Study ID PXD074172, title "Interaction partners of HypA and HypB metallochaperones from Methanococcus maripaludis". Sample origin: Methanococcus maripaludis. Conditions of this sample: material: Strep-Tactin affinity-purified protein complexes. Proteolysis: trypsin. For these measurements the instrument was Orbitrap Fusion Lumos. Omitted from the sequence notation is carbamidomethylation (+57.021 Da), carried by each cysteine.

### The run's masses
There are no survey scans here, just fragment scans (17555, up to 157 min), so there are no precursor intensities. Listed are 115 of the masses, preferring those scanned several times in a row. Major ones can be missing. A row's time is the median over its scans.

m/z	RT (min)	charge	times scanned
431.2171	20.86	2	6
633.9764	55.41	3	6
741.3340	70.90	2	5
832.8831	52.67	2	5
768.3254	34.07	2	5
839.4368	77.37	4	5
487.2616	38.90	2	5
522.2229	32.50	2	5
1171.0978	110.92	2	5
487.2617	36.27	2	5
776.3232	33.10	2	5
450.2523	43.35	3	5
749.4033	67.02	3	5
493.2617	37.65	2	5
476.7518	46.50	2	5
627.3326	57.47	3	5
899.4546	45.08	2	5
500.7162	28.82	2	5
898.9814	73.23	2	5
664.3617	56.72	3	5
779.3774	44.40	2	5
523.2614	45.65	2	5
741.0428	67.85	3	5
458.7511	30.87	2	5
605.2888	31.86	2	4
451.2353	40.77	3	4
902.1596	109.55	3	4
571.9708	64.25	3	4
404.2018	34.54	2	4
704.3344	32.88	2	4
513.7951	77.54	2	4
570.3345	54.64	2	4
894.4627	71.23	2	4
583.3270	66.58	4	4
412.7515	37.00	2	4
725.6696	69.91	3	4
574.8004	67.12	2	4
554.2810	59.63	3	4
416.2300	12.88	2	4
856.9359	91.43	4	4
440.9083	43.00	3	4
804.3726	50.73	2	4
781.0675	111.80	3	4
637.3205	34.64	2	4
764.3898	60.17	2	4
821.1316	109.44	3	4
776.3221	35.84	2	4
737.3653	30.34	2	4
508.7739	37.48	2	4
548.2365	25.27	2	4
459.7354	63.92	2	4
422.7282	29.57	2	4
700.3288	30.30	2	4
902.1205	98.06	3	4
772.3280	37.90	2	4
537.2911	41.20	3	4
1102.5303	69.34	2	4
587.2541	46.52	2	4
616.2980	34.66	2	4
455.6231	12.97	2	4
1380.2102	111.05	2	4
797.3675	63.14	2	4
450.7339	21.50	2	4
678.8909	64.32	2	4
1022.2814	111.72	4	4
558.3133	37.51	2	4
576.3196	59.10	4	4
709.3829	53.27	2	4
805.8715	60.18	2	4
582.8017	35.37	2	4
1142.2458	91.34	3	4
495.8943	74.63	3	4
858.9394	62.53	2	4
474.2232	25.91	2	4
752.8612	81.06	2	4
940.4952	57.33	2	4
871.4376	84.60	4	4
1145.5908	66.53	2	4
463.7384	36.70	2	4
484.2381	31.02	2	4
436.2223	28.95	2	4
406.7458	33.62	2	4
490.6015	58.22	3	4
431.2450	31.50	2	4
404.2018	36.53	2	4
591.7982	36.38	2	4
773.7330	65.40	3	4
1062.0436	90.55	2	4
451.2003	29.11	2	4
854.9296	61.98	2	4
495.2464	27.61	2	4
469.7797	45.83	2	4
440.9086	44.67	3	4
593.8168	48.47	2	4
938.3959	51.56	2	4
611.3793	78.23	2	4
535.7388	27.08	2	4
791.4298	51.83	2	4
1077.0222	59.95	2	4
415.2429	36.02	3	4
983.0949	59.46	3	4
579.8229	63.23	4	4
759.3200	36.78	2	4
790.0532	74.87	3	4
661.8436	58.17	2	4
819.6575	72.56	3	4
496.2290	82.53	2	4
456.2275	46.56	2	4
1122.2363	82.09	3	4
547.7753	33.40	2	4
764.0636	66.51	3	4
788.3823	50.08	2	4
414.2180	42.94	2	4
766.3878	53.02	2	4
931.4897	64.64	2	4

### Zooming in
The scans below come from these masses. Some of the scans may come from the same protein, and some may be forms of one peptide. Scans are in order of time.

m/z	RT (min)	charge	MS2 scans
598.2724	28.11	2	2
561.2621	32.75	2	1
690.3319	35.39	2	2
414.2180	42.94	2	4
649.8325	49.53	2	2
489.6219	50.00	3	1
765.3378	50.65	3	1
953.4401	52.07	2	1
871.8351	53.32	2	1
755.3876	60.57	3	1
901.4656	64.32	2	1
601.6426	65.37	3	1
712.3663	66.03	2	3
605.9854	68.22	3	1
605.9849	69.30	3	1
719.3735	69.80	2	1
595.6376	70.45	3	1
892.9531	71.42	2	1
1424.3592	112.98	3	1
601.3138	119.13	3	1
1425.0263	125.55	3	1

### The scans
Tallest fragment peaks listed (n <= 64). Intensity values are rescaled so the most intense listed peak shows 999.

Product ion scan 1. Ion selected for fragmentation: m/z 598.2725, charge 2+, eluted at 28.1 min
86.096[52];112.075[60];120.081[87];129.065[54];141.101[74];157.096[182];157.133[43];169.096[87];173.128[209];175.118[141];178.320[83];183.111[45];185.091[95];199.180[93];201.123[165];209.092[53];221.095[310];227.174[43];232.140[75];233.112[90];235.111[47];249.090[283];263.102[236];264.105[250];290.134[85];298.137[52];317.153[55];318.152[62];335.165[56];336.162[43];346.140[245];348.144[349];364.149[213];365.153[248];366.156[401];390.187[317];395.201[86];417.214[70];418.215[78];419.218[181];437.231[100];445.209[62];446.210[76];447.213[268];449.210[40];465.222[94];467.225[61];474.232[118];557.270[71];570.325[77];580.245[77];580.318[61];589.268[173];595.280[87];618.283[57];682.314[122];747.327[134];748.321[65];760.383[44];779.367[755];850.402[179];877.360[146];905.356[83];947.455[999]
ID: M[Oxidation]TPAPSAEYGR
ID confidence: confident, 99%
From: A-type ATP synthase subunit I (atpI, Q6LYF2)
Annotated peaks: 947.455 y(9); 779.367 y(7); 390.187 y(7)++; 221.095 a(2); 249.090 b(2); 346.140 b(3); 364.149 internal AEY; 850.402 y(8); 589.268 precursor-H2O++; 175.118 y(1); 682.314 y(6); 474.232 y(9)++; 185.091 b(2)-CH4SO; 465.222 y(9)-H2O++; 595.280 y(5); 169.096 internal PA; 395.201 y(3); 232.140 y(2); 141.101 internal PA-CO

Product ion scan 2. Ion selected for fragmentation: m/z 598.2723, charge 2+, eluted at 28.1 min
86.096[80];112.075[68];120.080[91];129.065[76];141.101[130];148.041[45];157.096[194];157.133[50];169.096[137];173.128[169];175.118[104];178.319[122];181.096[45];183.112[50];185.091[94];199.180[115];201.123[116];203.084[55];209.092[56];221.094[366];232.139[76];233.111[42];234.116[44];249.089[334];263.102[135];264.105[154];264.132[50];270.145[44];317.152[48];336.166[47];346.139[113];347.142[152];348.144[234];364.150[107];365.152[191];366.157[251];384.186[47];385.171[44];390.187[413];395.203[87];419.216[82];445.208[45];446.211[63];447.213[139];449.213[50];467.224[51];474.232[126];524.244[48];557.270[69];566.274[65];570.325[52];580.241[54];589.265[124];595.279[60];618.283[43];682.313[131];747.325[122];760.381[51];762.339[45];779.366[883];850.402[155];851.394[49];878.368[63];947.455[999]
Same precursor as scan 1 and at about the same time. Shared peaks include scan 1's y(3), y(5), y(6), y(7), y(7)++, y(8), y(9) and y(9)++.
ID: M[Oxidation]TPAPSAEYGR
ID confidence: confident, 99%
From: A-type ATP synthase subunit I (atpI, Q6LYF2)
Annotated peaks: 947.455 y(9); 779.366 y(7); 390.187 y(7)++; 221.094 a(2); 249.089 b(2); 850.402 y(8); 169.096 internal PA; 682.313 y(6); 141.101 internal PA-CO; 474.232 y(9)++; 589.265 precursor-H2O++; 346.139 b(3); 364.150 internal AEY; 175.118 y(1); 185.091 b(2)-CH4SO; 395.203 y(3); 232.139 y(2); 566.274 precursor-CH4SO++; 595.279 y(5); 524.244 y(4); 762.339 y(7)-NH3; 385.171 internal PSAE; 270.145 internal TPA

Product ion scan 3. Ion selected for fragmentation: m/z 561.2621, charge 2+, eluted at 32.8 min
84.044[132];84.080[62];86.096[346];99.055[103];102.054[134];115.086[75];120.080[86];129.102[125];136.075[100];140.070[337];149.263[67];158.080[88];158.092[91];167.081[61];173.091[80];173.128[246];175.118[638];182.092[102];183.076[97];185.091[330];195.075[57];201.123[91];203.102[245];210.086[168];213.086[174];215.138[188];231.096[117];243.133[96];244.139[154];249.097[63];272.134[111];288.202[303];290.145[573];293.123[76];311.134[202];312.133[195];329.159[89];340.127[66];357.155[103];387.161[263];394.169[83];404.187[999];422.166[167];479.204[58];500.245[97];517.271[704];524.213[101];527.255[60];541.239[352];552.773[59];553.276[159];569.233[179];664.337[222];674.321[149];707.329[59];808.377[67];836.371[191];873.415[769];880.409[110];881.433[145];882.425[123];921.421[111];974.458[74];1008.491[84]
ID: no reliable match

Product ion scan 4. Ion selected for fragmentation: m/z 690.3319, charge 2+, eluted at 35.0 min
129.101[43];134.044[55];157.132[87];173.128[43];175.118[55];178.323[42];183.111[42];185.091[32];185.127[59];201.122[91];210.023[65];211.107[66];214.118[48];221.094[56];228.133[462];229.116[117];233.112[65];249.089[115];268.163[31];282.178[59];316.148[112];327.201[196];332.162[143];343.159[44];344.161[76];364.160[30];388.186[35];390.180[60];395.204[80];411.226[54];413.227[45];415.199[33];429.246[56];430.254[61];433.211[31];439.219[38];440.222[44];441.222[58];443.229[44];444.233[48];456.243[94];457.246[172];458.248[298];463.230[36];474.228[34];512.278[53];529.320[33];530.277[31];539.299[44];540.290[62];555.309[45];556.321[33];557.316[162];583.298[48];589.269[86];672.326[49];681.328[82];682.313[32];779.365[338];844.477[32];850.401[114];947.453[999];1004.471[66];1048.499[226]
Against scan 1, the neutral mass is about 184.12 Da heavier. Shared peaks include scan 1's y(1), y(3), y(6), y(7), y(8), y(9) and y(9)++. Shifted by that mass: scan 1's b(2) to 433.211 (b(4) here).
ID: ALM[Oxidation]TPAPSAEYGR
ID confidence: confident, 99%
From: A-type ATP synthase subunit I (atpI, Q6LYF2)
Annotated peaks: 947.453 y(9); 779.365 y(7); 1048.499 y(10); 332.162 b(3); 249.089 internal M[Oxidation]T; 850.401 y(8); 157.132 a(2); 589.269 y(11)-H2O++; 681.328 precursor-H2O++; 395.204 y(3); 185.127 b(2); 221.094 internal M[Oxidation]T-CO; 175.118 y(1); 474.228 y(9)++; 415.199 b(4)-H2O; 682.313 y(6); 185.091 internal PS; 433.211 b(4); 268.163 b(3)-CH4SO

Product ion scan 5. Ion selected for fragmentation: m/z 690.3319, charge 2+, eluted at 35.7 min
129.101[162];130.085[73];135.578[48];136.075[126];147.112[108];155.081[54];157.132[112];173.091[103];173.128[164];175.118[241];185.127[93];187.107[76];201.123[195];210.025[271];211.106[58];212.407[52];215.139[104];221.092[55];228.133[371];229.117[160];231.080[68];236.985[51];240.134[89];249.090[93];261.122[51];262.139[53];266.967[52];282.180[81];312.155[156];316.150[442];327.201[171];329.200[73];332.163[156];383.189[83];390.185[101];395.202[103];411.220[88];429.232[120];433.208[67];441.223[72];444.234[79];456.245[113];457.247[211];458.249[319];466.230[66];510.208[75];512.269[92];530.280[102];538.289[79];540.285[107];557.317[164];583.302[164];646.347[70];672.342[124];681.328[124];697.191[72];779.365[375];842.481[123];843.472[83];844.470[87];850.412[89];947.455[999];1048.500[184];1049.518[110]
Same precursor as scan 4. The peaks in common include scan 4's b(2), b(3), b(4), y(1), y(3), y(7), y(9) and y(10).
ID: ALM[Oxidation]TPAPSAEYGR
ID confidence: confident, 99%
From: A-type ATP synthase subunit I (atpI, Q6LYF2)
Annotated peaks: 947.455 y(9); 779.365 y(7); 175.118 y(1); 1048.500 y(10); 332.163 b(3); 136.075 imm(Y); 681.328 precursor-H2O++; 157.132 a(2); 395.202 y(3); 390.185 y(7)++; 185.127 b(2); 433.208 b(4)

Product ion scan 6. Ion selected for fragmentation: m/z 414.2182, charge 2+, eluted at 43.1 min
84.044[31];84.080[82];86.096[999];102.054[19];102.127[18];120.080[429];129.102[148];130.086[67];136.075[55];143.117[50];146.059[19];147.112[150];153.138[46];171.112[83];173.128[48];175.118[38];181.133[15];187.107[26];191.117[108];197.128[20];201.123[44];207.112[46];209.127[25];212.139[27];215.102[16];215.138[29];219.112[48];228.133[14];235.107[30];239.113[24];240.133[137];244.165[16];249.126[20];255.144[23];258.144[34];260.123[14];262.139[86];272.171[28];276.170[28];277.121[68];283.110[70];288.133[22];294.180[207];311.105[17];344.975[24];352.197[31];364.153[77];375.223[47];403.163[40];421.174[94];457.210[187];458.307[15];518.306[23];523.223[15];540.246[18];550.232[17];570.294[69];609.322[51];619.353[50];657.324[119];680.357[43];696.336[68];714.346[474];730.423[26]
ID: not identified

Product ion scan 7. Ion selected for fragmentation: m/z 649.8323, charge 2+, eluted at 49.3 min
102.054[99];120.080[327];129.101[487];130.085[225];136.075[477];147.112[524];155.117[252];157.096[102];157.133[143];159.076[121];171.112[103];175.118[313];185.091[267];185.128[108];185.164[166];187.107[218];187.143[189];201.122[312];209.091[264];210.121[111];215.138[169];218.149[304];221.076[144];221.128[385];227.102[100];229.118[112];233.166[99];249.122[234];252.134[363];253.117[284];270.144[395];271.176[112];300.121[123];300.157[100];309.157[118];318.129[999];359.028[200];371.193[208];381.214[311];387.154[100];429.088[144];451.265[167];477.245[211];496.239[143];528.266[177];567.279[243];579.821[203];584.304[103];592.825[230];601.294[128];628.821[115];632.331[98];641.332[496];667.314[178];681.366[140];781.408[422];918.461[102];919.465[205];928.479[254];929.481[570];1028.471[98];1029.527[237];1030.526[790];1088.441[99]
ID: unknown

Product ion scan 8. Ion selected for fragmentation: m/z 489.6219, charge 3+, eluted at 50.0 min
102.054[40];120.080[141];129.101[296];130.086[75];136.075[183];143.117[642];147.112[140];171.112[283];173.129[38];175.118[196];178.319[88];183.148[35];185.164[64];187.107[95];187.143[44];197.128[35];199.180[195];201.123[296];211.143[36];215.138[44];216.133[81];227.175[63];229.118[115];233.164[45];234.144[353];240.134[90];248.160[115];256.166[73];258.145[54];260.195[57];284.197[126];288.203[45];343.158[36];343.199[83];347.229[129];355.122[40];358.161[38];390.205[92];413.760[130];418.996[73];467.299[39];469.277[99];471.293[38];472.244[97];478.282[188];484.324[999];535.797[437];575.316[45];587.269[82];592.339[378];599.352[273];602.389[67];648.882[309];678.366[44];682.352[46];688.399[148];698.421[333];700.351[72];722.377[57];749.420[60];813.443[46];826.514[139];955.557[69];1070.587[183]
ID: AVILDEKVDPVIR
ID confidence: confident, 99%
From: A-type ATP synthase subunit I (atpI, Q6LYF2)
Annotated peaks: 484.324 y(4); 143.117 a(2); 535.797 y(9)++; 592.339 y(10)++; 698.421 y(6); 648.882 y(11)++; 201.123 internal LD-CO; 171.112 b(2); 599.352 y(5); 175.118 y(1); 199.180 internal IL-CO; 478.282 y(8)++; 1070.587 y(9); 826.514 y(7); 413.760 y(7)++; 284.197 b(3); 229.118 internal LD; 469.277 y(8)-H2O++; 472.244 internal DEKV; 240.134 internal EK-H2O; 343.199 internal KVD; 955.557 y(8); 227.175 internal IL; 258.145 internal EK; 288.203 y(2); 102.054 imm(E); 467.299 y(4)-NH3; 358.161 internal LDE; 197.128 internal PV

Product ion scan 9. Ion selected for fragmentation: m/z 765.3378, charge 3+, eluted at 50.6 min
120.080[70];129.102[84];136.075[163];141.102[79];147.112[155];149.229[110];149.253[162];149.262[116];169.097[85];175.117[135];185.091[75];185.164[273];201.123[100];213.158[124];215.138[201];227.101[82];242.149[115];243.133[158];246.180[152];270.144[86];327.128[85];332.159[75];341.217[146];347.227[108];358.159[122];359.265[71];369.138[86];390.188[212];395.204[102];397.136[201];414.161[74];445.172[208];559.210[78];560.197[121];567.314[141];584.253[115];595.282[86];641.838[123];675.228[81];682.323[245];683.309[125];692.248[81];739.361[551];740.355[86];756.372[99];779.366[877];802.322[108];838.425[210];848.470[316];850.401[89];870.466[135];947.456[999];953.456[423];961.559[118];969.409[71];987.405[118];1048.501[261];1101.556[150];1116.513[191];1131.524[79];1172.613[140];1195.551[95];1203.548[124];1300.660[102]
ID: LEDPEWN[Deamidated]ALM[Oxidation]MPAPSAEYGR
ID confidence: probable, 90%
From: a variant or close relative of A-type ATP synthase subunit I (atpI, Q6LYF2)
Annotated peaks: 947.456 y(9); 779.366 y(7); 682.323 y(6); 390.188 y(7)++; 215.138 a(2); 136.075 imm(Y); 243.133 b(2); 175.117 y(1); 358.159 b(3); 584.253 b(5); 395.204 y(3); 850.401 y(8); 595.282 y(5)

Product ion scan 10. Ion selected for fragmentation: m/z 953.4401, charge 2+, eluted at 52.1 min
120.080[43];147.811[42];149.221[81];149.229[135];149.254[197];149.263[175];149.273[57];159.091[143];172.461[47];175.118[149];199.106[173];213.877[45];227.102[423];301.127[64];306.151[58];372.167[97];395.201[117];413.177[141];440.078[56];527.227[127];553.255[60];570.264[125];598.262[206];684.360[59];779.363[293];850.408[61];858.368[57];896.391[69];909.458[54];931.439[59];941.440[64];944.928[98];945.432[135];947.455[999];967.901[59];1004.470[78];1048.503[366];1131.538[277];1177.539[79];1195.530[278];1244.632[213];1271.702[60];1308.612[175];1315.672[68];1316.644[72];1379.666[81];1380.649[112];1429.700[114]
Compared with scan 4, the neutral mass is about 526.22 Da heavier. Recurring here: that scan's y(1), y(3), y(7), y(8), y(9) and y(10). Moved by the same mass: scan 4's b(3) to 858.368 (b(7) here).
ID: PEWNALM[Oxidation]TPAPSAEYGR
ID confidence: confident, 99%
From: A-type ATP synthase subunit I (atpI, Q6LYF2)
Annotated peaks: 947.455 y(9); 227.102 b(2); 1048.503 y(10); 779.363 y(7); 1195.530 y(11); 1131.538 y(11)-CH4SO; 598.262 b(5); 1308.612 y(12); 199.106 a(2); 175.118 y(1); 159.091 imm(W); 413.177 b(3); 945.432 precursor-NH3++ 13C; 527.227 b(4); 570.264 a(5); 395.201 y(3); 1429.700 y(14)-CH4SO; 944.928 precursor-NH3++; 372.167 internal WNA; 1379.666 y(13); 1177.539 y(11)-H2O; 896.391 y(16)-NH3++; 301.127 internal WN; 850.408 y(8); 858.368 b(7)

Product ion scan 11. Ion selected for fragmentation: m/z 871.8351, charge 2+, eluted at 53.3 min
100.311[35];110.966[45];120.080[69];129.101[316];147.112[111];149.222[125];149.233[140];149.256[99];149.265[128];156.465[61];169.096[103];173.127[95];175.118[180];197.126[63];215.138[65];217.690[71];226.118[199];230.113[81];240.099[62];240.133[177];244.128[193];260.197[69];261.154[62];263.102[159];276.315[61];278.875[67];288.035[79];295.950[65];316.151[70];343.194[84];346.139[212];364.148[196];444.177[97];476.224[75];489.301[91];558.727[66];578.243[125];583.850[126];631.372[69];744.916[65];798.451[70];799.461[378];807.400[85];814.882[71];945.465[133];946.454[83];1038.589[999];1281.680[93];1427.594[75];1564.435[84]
ID: unassigned

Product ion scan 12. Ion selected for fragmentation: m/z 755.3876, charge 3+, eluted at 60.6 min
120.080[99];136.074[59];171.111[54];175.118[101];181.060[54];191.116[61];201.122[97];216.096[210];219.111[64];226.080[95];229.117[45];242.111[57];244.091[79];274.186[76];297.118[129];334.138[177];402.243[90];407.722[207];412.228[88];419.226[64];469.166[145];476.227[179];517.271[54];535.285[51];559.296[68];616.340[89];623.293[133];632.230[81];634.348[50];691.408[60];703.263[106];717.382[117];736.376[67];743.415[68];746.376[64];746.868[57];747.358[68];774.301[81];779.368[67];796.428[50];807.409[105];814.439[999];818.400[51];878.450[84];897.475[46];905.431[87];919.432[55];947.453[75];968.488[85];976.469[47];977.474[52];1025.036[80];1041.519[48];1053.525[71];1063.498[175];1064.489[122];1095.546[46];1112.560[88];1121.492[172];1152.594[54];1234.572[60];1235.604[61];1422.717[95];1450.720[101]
ID: SQLGDRLNVEVD[Dehydrated]AAPTVDLNR
ID confidence: probable, 85%
Annotated peaks: 814.439 y(7); 216.096 b(2); 407.722 y(7)++; 717.382 y(6); 175.118 y(1); 1450.720 b(14); 1422.717 a(14); 402.243 y(3); 616.340 y(5); 1112.560 b(10); 968.488 y(18)++; 1025.036 y(19)++; 1053.525 y(10); 517.271 y(4); 1152.594 y(11); 796.428 y(7)-H2O; 1095.546 b(10)-NH3

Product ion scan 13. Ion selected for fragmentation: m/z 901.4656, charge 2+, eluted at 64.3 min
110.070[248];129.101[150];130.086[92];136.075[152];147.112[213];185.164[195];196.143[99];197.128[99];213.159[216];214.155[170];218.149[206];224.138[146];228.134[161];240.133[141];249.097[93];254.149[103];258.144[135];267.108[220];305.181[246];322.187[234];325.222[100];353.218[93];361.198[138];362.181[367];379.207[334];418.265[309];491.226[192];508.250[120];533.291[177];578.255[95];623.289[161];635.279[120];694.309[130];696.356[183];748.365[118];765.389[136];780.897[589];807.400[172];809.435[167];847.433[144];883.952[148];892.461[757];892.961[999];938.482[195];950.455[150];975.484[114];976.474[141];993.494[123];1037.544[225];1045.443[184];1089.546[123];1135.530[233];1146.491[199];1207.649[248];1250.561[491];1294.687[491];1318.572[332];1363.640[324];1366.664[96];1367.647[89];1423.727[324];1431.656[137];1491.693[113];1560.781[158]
ID: QLHESGLVELYDLSAK
ID confidence: confident, 99%
From: A-type ATP synthase subunit I (atpI, Q6LYF2)
Annotated peaks: 892.961 precursor-NH3++; 892.461 precursor-H2O++; 780.897 y(14)++; 1294.687 y(12); 362.181 b(3)-NH3; 379.207 b(3); 1423.727 y(13); 418.265 y(4); 110.070 imm(H); 1207.649 y(11); 305.181 y(3); 1037.544 y(9); 267.108 internal HE; 213.159 internal LV; 147.112 y(1); 218.149 y(2); 185.164 internal LV-CO; 938.482 y(8); 491.226 b(4)-NH3; 696.356 y(6); 533.291 y(5); 214.155 a(2); 809.435 y(7); 1560.781 y(14); 136.075 imm(Y); 129.101 y(1)-H2O; 224.138 b(2)-H2O; 847.433 b(8)-NH3; 240.133 internal SGL-H2O; 976.474 b(9)-NH3; 361.198 b(3)-H2O; 765.389 b(7); 258.144 internal SGL; 1089.546 b(10)-NH3; 993.494 b(9); 635.279 b(6)-NH3; 508.250 b(4); 748.365 b(7)-NH3; 975.484 b(9)-H2O; 1366.664 b(12)-H2O; 578.255 b(5)-NH3; 249.097 internal HE-H2O; 130.086 y(1)-NH3; 1367.647 b(12)-NH3

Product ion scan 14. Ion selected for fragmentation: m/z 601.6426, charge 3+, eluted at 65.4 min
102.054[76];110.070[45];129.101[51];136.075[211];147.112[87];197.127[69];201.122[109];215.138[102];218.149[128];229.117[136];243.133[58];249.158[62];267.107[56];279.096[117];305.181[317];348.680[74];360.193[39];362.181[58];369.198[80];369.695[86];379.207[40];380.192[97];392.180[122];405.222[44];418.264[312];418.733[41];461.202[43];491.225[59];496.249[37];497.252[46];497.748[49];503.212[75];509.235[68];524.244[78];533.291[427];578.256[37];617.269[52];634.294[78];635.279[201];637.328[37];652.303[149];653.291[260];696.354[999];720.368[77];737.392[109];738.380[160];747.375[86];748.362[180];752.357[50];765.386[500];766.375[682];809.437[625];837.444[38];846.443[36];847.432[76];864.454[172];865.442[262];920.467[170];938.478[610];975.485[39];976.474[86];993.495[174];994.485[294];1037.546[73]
ID: QLHESGLVELYDLSAK at M+1
ID confidence: likely, 80%
Lower-ranked matches: Q[Deamidated]LHESGLVELYDLSAK (unlikely, 10%)
Deamidation and a 13C precursor both add about 1 Da.
From: A-type ATP synthase subunit I (atpI, Q6LYF2)
Annotated peaks (first sequence): 696.354 y(6); 809.437 y(7); 938.478 y(8); 765.386 b(7); 533.291 y(5); 305.181 y(3); 418.264 y(4); 136.075 imm(Y); 635.279 b(6)-NH3; 748.362 b(7)-NH3; 993.495 b(9); 864.454 b(8); 920.467 y(8)-H2O; 652.303 b(6); 229.117 internal VE; 218.149 y(2); 392.180 internal LYD; 279.096 internal YD; 201.122 y(2)-NH3; 737.392 a(7); 215.138 internal EL-CO; 380.192 internal LHE; 147.112 y(1); 747.375 b(7)-H2O; 976.474 b(9)-NH3; 634.294 b(6)-H2O; 102.054 imm(E); 847.432 b(8)-NH3; 348.680 y(6)++; 1037.546 y(9); 491.225 b(4)-NH3; 362.181 b(3)-NH3; 243.133 internal EL; 267.107 internal HE; 129.101 y(1)-H2O; 497.252 b(9)++; 110.070 imm(H); 405.222 y(7)++; 379.207 b(3); 975.485 b(9)-H2O; 837.444 y(15)++; 578.256 b(5)-NH3; 846.443 b(8)-H2O

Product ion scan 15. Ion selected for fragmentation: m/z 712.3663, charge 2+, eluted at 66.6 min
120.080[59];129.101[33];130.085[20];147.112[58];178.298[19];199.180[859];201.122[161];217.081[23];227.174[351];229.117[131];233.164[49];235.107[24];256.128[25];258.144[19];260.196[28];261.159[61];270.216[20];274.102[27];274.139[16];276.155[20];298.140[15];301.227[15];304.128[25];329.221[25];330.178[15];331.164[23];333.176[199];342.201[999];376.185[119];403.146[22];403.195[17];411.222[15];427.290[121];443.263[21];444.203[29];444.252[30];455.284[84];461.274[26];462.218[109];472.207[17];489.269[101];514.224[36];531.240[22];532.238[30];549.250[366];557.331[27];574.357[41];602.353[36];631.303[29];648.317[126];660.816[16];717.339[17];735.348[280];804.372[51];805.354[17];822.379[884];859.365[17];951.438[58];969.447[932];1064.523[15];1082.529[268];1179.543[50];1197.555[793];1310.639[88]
ID: LLDLFSSVSEGEK
ID confidence: confident, 99%
From: A-type ATP synthase subunit I (atpI, Q6LYF2)
Annotated peaks: 342.201 b(3); 969.447 y(9); 822.379 y(8); 199.180 a(2); 1197.555 y(11); 549.250 y(5); 227.174 b(2); 735.348 y(7); 1082.529 y(10); 333.176 y(3); 201.122 internal LD-CO; 229.117 internal LD; 648.317 y(6); 427.290 a(4); 376.185 internal DLF; 462.218 y(4); 489.269 internal LDLF; 1310.639 y(12); 455.284 b(4); 261.159 internal LF; 120.080 imm(F); 951.438 y(9)-H2O; 147.112 y(1); 804.372 y(8)-H2O; 1179.543 y(11)-H2O; 233.164 internal LF-CO; 574.357 a(5); 602.353 b(5); 129.101 y(1)-H2O; 444.203 y(4)-H2O; 274.102 internal SEG; 256.128 internal SSV-H2O; 235.107 internal FS; 217.081 internal SE; 403.146 internal SEGE; 531.240 y(5)-H2O; 276.155 y(2); 130.085 y(1)-NH3; 258.144 y(2)-H2O; 805.354 y(8)-NH3; 717.339 y(7)-H2O; 274.139 internal SSV; 1064.523 y(10)-H2O

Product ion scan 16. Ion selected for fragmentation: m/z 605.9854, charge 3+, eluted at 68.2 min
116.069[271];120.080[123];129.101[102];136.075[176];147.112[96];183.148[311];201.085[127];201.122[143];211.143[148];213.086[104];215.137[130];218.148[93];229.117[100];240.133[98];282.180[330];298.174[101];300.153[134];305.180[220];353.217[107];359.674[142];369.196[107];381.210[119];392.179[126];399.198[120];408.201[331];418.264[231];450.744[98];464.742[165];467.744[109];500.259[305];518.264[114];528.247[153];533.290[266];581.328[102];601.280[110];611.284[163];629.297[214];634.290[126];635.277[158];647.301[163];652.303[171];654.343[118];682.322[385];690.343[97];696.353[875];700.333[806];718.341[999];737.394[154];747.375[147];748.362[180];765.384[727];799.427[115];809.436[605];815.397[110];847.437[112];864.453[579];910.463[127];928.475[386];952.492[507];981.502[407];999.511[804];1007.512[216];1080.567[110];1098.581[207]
Relative to scan 13, this peptide measures about 14.02 Da heavier. Shared peaks include scan 13's b(7), y(1), y(2), y(3), y(4), y(5), y(6) and y(7). Moved by the same mass: scan 13's b(9) to 1007.512, y(8) to 952.492.
ID: QLHESGLVE[Methyl]LYDLSAK
ID confidence: probable, 90%
From: A-type ATP synthase subunit I (atpI, Q6LYF2)
Annotated peaks: 696.353 y(6); 765.384 b(7); 809.436 y(7); 864.453 b(8); 952.492 y(8); 533.290 y(5); 418.264 y(4); 305.180 y(3); 1007.512 b(9); 748.362 b(7)-NH3; 136.075 imm(Y); 652.303 b(6); 635.277 b(6)-NH3; 737.394 a(7); 747.375 b(7)-H2O; 201.122 y(2)-NH3; 392.179 internal LYD; 634.290 b(6)-H2O; 467.744 y(8)-H2O++; 129.101 y(1)-H2O; 147.112 y(1); 218.148 y(2)

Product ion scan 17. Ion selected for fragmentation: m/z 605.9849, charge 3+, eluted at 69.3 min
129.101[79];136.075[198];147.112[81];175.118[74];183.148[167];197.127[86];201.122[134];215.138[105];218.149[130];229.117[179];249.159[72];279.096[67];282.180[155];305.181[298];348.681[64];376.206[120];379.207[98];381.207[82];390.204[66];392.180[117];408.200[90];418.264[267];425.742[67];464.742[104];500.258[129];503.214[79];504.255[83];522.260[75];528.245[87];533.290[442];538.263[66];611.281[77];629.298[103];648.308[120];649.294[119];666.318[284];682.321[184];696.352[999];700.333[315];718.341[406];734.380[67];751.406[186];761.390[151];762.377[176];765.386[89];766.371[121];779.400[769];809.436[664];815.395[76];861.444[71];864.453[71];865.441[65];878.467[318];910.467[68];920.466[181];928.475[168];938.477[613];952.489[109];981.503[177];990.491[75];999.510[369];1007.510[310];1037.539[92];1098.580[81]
The same precursor as scan 16. A modification may sit on another residue here, which would move the fragments between the two sites. Shared peaks include scan 16's b(9), y(1), y(2), y(3), y(4), y(5), y(6) and y(7).
ID: QLHE[Methyl]SGLVELYDLSAK
ID confidence: probable, 90%
From: A-type ATP synthase subunit I (atpI, Q6LYF2)
Annotated peaks: 696.352 y(6); 779.400 b(7); 809.436 y(7); 938.477 y(8); 533.290 y(5); 878.467 b(8); 1007.510 b(9); 305.181 y(3); 666.318 b(6); 418.264 y(4); 136.075 imm(Y); 751.406 a(7); 920.466 y(8)-H2O; 229.117 internal VE; 762.377 b(7)-NH3; 761.390 b(7)-H2O; 201.122 y(2)-NH3; 218.149 y(2); 648.308 b(6)-H2O; 649.294 b(6)-NH3; 392.180 internal LYD; 379.207 b(3); 1037.539 y(9); 504.255 b(9)++; 147.112 y(1); 129.101 y(1)-H2O; 990.491 b(9)-NH3; 522.260 b(4); 861.444 b(8)-NH3; 279.096 internal YD; 390.204 b(7)++; 348.681 y(6)++

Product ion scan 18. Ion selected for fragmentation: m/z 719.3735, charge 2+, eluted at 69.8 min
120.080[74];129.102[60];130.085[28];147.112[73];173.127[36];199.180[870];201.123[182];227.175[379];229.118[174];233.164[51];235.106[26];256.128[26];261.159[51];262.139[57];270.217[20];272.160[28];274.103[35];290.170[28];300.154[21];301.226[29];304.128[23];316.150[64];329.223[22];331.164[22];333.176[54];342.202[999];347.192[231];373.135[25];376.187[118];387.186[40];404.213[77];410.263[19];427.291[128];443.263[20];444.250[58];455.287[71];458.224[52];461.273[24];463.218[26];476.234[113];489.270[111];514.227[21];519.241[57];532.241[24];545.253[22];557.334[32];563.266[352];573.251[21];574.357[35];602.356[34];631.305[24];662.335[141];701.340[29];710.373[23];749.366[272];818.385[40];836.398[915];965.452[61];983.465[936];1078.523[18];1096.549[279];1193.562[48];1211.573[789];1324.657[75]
Relative to scan 15, the neutral mass is about 14.01 Da heavier. Shared peaks include that scan's b(2), b(3), b(4), b(5) and y(1). Shifted by that mass: that scan's y(2) to 290.170, y(3) to 347.192, y(4) to 476.234, y(5) to 563.266, y(6) to 662.335.
ID: LLDLFSSVSEGE[Methyl]K
ID confidence: probable, 90%
From: A-type ATP synthase subunit I (atpI, Q6LYF2)
Annotated peaks: 342.202 b(3); 983.465 y(9); 836.398 y(8); 199.180 a(2); 1211.573 y(11); 227.175 b(2); 563.266 y(5); 1096.549 y(10); 749.366 y(7); 347.192 y(3); 201.123 internal LD-CO; 229.118 internal LD; 662.335 y(6); 427.291 a(4); 376.187 internal DLF; 476.234 y(4); 489.270 internal LDLF; 1324.657 y(12); 120.080 imm(F); 147.112 y(1); 455.287 b(4); 316.150 internal VSE; 965.452 y(9)-H2O; 129.102 y(1)-H2O; 458.224 y(4)-H2O; 261.159 internal LF; 233.164 internal LF-CO; 1193.562 y(11)-H2O; 818.385 y(8)-H2O; 574.357 a(5); 274.103 internal SEG; 602.356 b(5); 290.170 y(2); 272.160 y(2)-H2O; 130.085 y(1)-NH3; 463.218 internal DLFS; 235.106 internal FS; 710.373 precursor-H2O++; 545.253 y(5)-H2O

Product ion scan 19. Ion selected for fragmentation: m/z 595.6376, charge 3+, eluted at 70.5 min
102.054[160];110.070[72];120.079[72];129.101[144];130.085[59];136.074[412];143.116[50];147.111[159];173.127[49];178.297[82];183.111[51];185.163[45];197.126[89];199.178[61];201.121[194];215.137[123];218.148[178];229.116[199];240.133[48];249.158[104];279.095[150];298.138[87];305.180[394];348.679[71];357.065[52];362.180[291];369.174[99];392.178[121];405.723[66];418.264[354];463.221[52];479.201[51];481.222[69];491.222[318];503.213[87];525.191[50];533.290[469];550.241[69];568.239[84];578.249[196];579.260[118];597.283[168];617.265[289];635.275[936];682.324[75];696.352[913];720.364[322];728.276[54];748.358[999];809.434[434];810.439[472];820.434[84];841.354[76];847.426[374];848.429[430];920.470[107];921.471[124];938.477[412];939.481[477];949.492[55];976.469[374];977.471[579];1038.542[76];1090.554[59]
Relative to scan 13, this peptide measures about 17.03 Da lighter. The peaks in common include that scan's y(1), y(2), y(3), y(4), y(5), y(6), y(7) and y(8). Moved by the same mass: scan 13's b(3) to 362.180, b(4) to 491.222, b(7) to 748.358, b(9) to 976.469.
ID: [Gln->pyro-Glu]-QLHESGLVELYDLSAK
ID confidence: confident, 99%
From: A-type ATP synthase subunit I (atpI, Q6LYF2)
Annotated peaks: 748.358 b(7); 635.275 b(6); 696.352 y(6); 939.481 y(8) 13C; 533.290 y(5); 809.434 y(7); 938.477 y(8); 136.074 imm(Y); 305.180 y(3); 976.469 b(9); 847.426 b(8); 418.264 y(4); 720.364 a(7); 491.222 b(4); 362.180 b(3); 617.265 b(6)-H2O; 229.116 internal VE; 578.249 b(5); 201.121 y(2)-NH3; 218.148 y(2); 102.054 imm(E); 147.111 y(1); 279.095 internal YD; 129.101 y(1)-H2O; 921.471 y(8)-H2O 13C; 392.178 internal LYD; 920.470 y(8)-H2O; 197.126 a(2); 110.070 imm(H); 348.679 y(6)++; 130.085 y(1)-NH3

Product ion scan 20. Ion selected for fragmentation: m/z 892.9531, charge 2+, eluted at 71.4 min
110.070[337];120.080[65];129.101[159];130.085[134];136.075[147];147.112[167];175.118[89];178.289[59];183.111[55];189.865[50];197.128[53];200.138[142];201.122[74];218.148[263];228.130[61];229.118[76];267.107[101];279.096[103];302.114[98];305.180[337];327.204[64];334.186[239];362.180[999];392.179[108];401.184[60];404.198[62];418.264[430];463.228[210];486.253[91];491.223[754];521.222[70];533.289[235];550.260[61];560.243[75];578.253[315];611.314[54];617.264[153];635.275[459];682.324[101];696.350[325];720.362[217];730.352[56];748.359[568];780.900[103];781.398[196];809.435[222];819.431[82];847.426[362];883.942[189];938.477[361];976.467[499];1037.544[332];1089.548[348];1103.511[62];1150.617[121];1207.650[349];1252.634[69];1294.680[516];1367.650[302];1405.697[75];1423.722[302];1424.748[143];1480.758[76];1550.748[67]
Same neutral mass as scan 19, at another charge. Recurring here: that scan's y(1), y(2), y(3), y(4), y(5), y(6), y(7) and y(8).
ID: [Gln->pyro-Glu]-QLHESGLVELYDLSAK
ID confidence: confident, 99%
From: A-type ATP synthase subunit I (atpI, Q6LYF2)
Annotated peaks: 362.180 b(3); 491.223 b(4); 748.359 b(7); 1294.680 y(12); 976.467 b(9); 635.275 b(6); 418.264 y(4); 847.426 b(8); 938.477 y(8); 1207.650 y(11); 1089.548 b(10); 110.070 imm(H); 305.180 y(3); 1037.544 y(9); 696.350 y(6); 578.253 b(5); 1423.722 y(13); 1367.650 b(12); 218.148 y(2); 334.186 a(3); 533.289 y(5); 809.435 y(7); 720.362 a(7); 463.228 a(4); 883.942 precursor-H2O++; 147.112 y(1); 129.101 y(1)-H2O; 617.264 b(6)-H2O; 136.075 imm(Y); 200.138 y(2)-H2O; 130.085 y(1)-NH3; 392.179 internal LYD; 279.096 internal YD; 780.900 y(14)++; 267.107 internal HE; 819.431 a(8); 229.118 internal VE; 560.243 b(5)-H2O; 201.122 y(2)-NH3; 521.222 internal ELYD; 550.260 a(5); 730.352 b(7)-H2O; 197.128 a(2)

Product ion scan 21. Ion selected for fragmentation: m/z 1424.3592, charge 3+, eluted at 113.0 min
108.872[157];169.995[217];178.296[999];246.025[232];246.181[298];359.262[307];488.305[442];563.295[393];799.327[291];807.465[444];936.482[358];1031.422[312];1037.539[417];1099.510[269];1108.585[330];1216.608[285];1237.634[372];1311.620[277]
ID: FLGEGSYTYIVSGLVSQEDISELESSLEEATEGYVEIVK at M+1
ID confidence: possible, 60%
From: a variant or close relative of A-type ATP synthase subunit I (atpI, Q6LYF2), if the peptide is right
Annotated peaks: 807.465 y(7); 488.305 y(4); 1037.539 y(9); 1237.634 y(11); 1108.585 y(10); 359.262 y(3); 246.181 y(2)

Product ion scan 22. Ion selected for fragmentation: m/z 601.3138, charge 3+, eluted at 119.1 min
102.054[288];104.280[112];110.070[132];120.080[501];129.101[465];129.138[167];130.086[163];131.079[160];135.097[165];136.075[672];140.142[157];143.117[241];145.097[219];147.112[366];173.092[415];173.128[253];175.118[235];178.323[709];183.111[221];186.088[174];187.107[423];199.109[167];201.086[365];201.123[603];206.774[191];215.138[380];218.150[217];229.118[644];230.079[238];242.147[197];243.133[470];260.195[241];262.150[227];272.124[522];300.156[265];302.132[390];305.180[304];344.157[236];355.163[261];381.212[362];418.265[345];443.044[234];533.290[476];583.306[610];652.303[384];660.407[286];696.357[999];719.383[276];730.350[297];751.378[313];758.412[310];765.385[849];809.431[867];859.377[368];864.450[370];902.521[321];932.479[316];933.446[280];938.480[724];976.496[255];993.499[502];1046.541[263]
Same neutral mass as scan 13, at another charge, but 55 min later. The peaks in common include that scan's y(1), y(2), y(3), y(4), y(5), y(6), y(7) and y(8).
ID: QLHESGLVELYDLSAK
ID confidence: confident, 98%
From: A-type ATP synthase subunit I (atpI, Q6LYF2)
Annotated peaks: 696.357 y(6); 809.431 y(7); 765.385 b(7); 938.480 y(8); 136.075 imm(Y); 201.123 y(2)-NH3; 993.499 b(9); 533.290 y(5); 129.101 y(1)-H2O; 652.303 b(6); 864.450 b(8); 147.112 y(1); 418.265 y(4); 305.180 y(3); 102.054 imm(E); 218.150 y(2); 242.147 b(2); 130.086 y(1)-NH3; 110.070 imm(H)

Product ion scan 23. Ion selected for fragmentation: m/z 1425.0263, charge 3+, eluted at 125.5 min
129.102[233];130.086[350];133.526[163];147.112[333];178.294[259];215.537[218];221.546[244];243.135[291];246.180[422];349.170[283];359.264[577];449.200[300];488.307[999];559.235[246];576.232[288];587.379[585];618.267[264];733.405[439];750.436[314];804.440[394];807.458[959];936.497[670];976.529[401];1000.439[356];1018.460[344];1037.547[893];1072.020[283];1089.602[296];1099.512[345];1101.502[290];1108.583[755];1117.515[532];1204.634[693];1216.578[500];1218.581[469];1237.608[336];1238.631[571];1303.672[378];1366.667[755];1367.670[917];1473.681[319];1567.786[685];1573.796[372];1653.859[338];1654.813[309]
ID: FLGEGSYTYIVSGLVSQEDISELESSLEEATEGYVEIVK at M+3
ID confidence: likely, 80%
Lower-ranked matches: FLGEGSYTYVISGLVSQEDISELESSLEEATEGYVEIVK at M+3 (unlikely, 10%)
These differ by one swap of neighbours.
From: a variant or close relative of A-type ATP synthase subunit I (atpI, Q6LYF2), if the peptide is right
Annotated peaks (first sequence): 488.307 y(4); 807.458 y(7); 1367.670 y(12) 13C; 1037.547 y(9); 1108.583 y(10); 1366.667 y(12); 936.497 y(8); 587.379 y(5); 359.264 y(3); 733.405 y(6)-NH3; 246.180 y(2); 1000.439 b(9)-H2O; 130.086 y(1)-NH3; 147.112 y(1); 750.436 y(6); 449.200 internal EGYV; 243.135 internal EL; 129.102 y(1)-H2O

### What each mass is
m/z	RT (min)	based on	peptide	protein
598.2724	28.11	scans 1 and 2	M[Oxidation]TPAPSAEYGR	atpI
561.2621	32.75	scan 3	no label	-
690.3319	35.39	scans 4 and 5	ALM[Oxidation]TPAPSAEYGR	atpI
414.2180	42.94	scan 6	no label	-
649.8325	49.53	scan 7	no label	-
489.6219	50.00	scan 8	AVILDEKVDPVIR	atpI
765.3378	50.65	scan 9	LEDPEWN[Deamidated]ALM[Oxidation]MPAPSAEYGR	a variant or close relative of atpI
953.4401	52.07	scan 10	PEWNALM[Oxidation]TPAPSAEYGR	atpI
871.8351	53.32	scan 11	no label	-
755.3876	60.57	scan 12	SQLGDRLNVEVD[Dehydrated]AAPTVDLNR	-
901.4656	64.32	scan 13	QLHESGLVELYDLSAK	atpI
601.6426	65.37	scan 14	QLHESGLVELYDLSAK at M+1 (uncertain)	atpI
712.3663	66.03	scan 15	LLDLFSSVSEGEK	atpI
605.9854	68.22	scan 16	QLHESGLVE[Methyl]LYDLSAK	atpI
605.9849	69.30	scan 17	QLHE[Methyl]SGLVELYDLSAK	atpI
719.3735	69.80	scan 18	LLDLFSSVSEGE[Methyl]K	atpI
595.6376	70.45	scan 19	[Gln->pyro-Glu]-QLHESGLVELYDLSAK	atpI
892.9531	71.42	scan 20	[Gln->pyro-Glu]-QLHESGLVELYDLSAK	atpI
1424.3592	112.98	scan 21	FLGEGSYTYIVSGLVSQEDISELESSLEEATEGYVEIVK at M+1 (uncertain)	a variant or close relative of atpI, if the peptide is right
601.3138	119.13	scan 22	QLHESGLVELYDLSAK	atpI
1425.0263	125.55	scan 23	FLGEGSYTYIVSGLVSQEDISELESSLEEATEGYVEIVK at M+3 (uncertain)	a variant or close relative of atpI, if the peptide is right

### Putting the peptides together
- Scans 1, 2, 4, 5, 8, 9, 10, 13, 14, 15, 16, 17, 18, 19, 20 and 22: 7 peptides of A-type ATP synthase subunit I (atpI, Q6LYF2) or of its close relatives. Scans 21 and 23 may belong here too.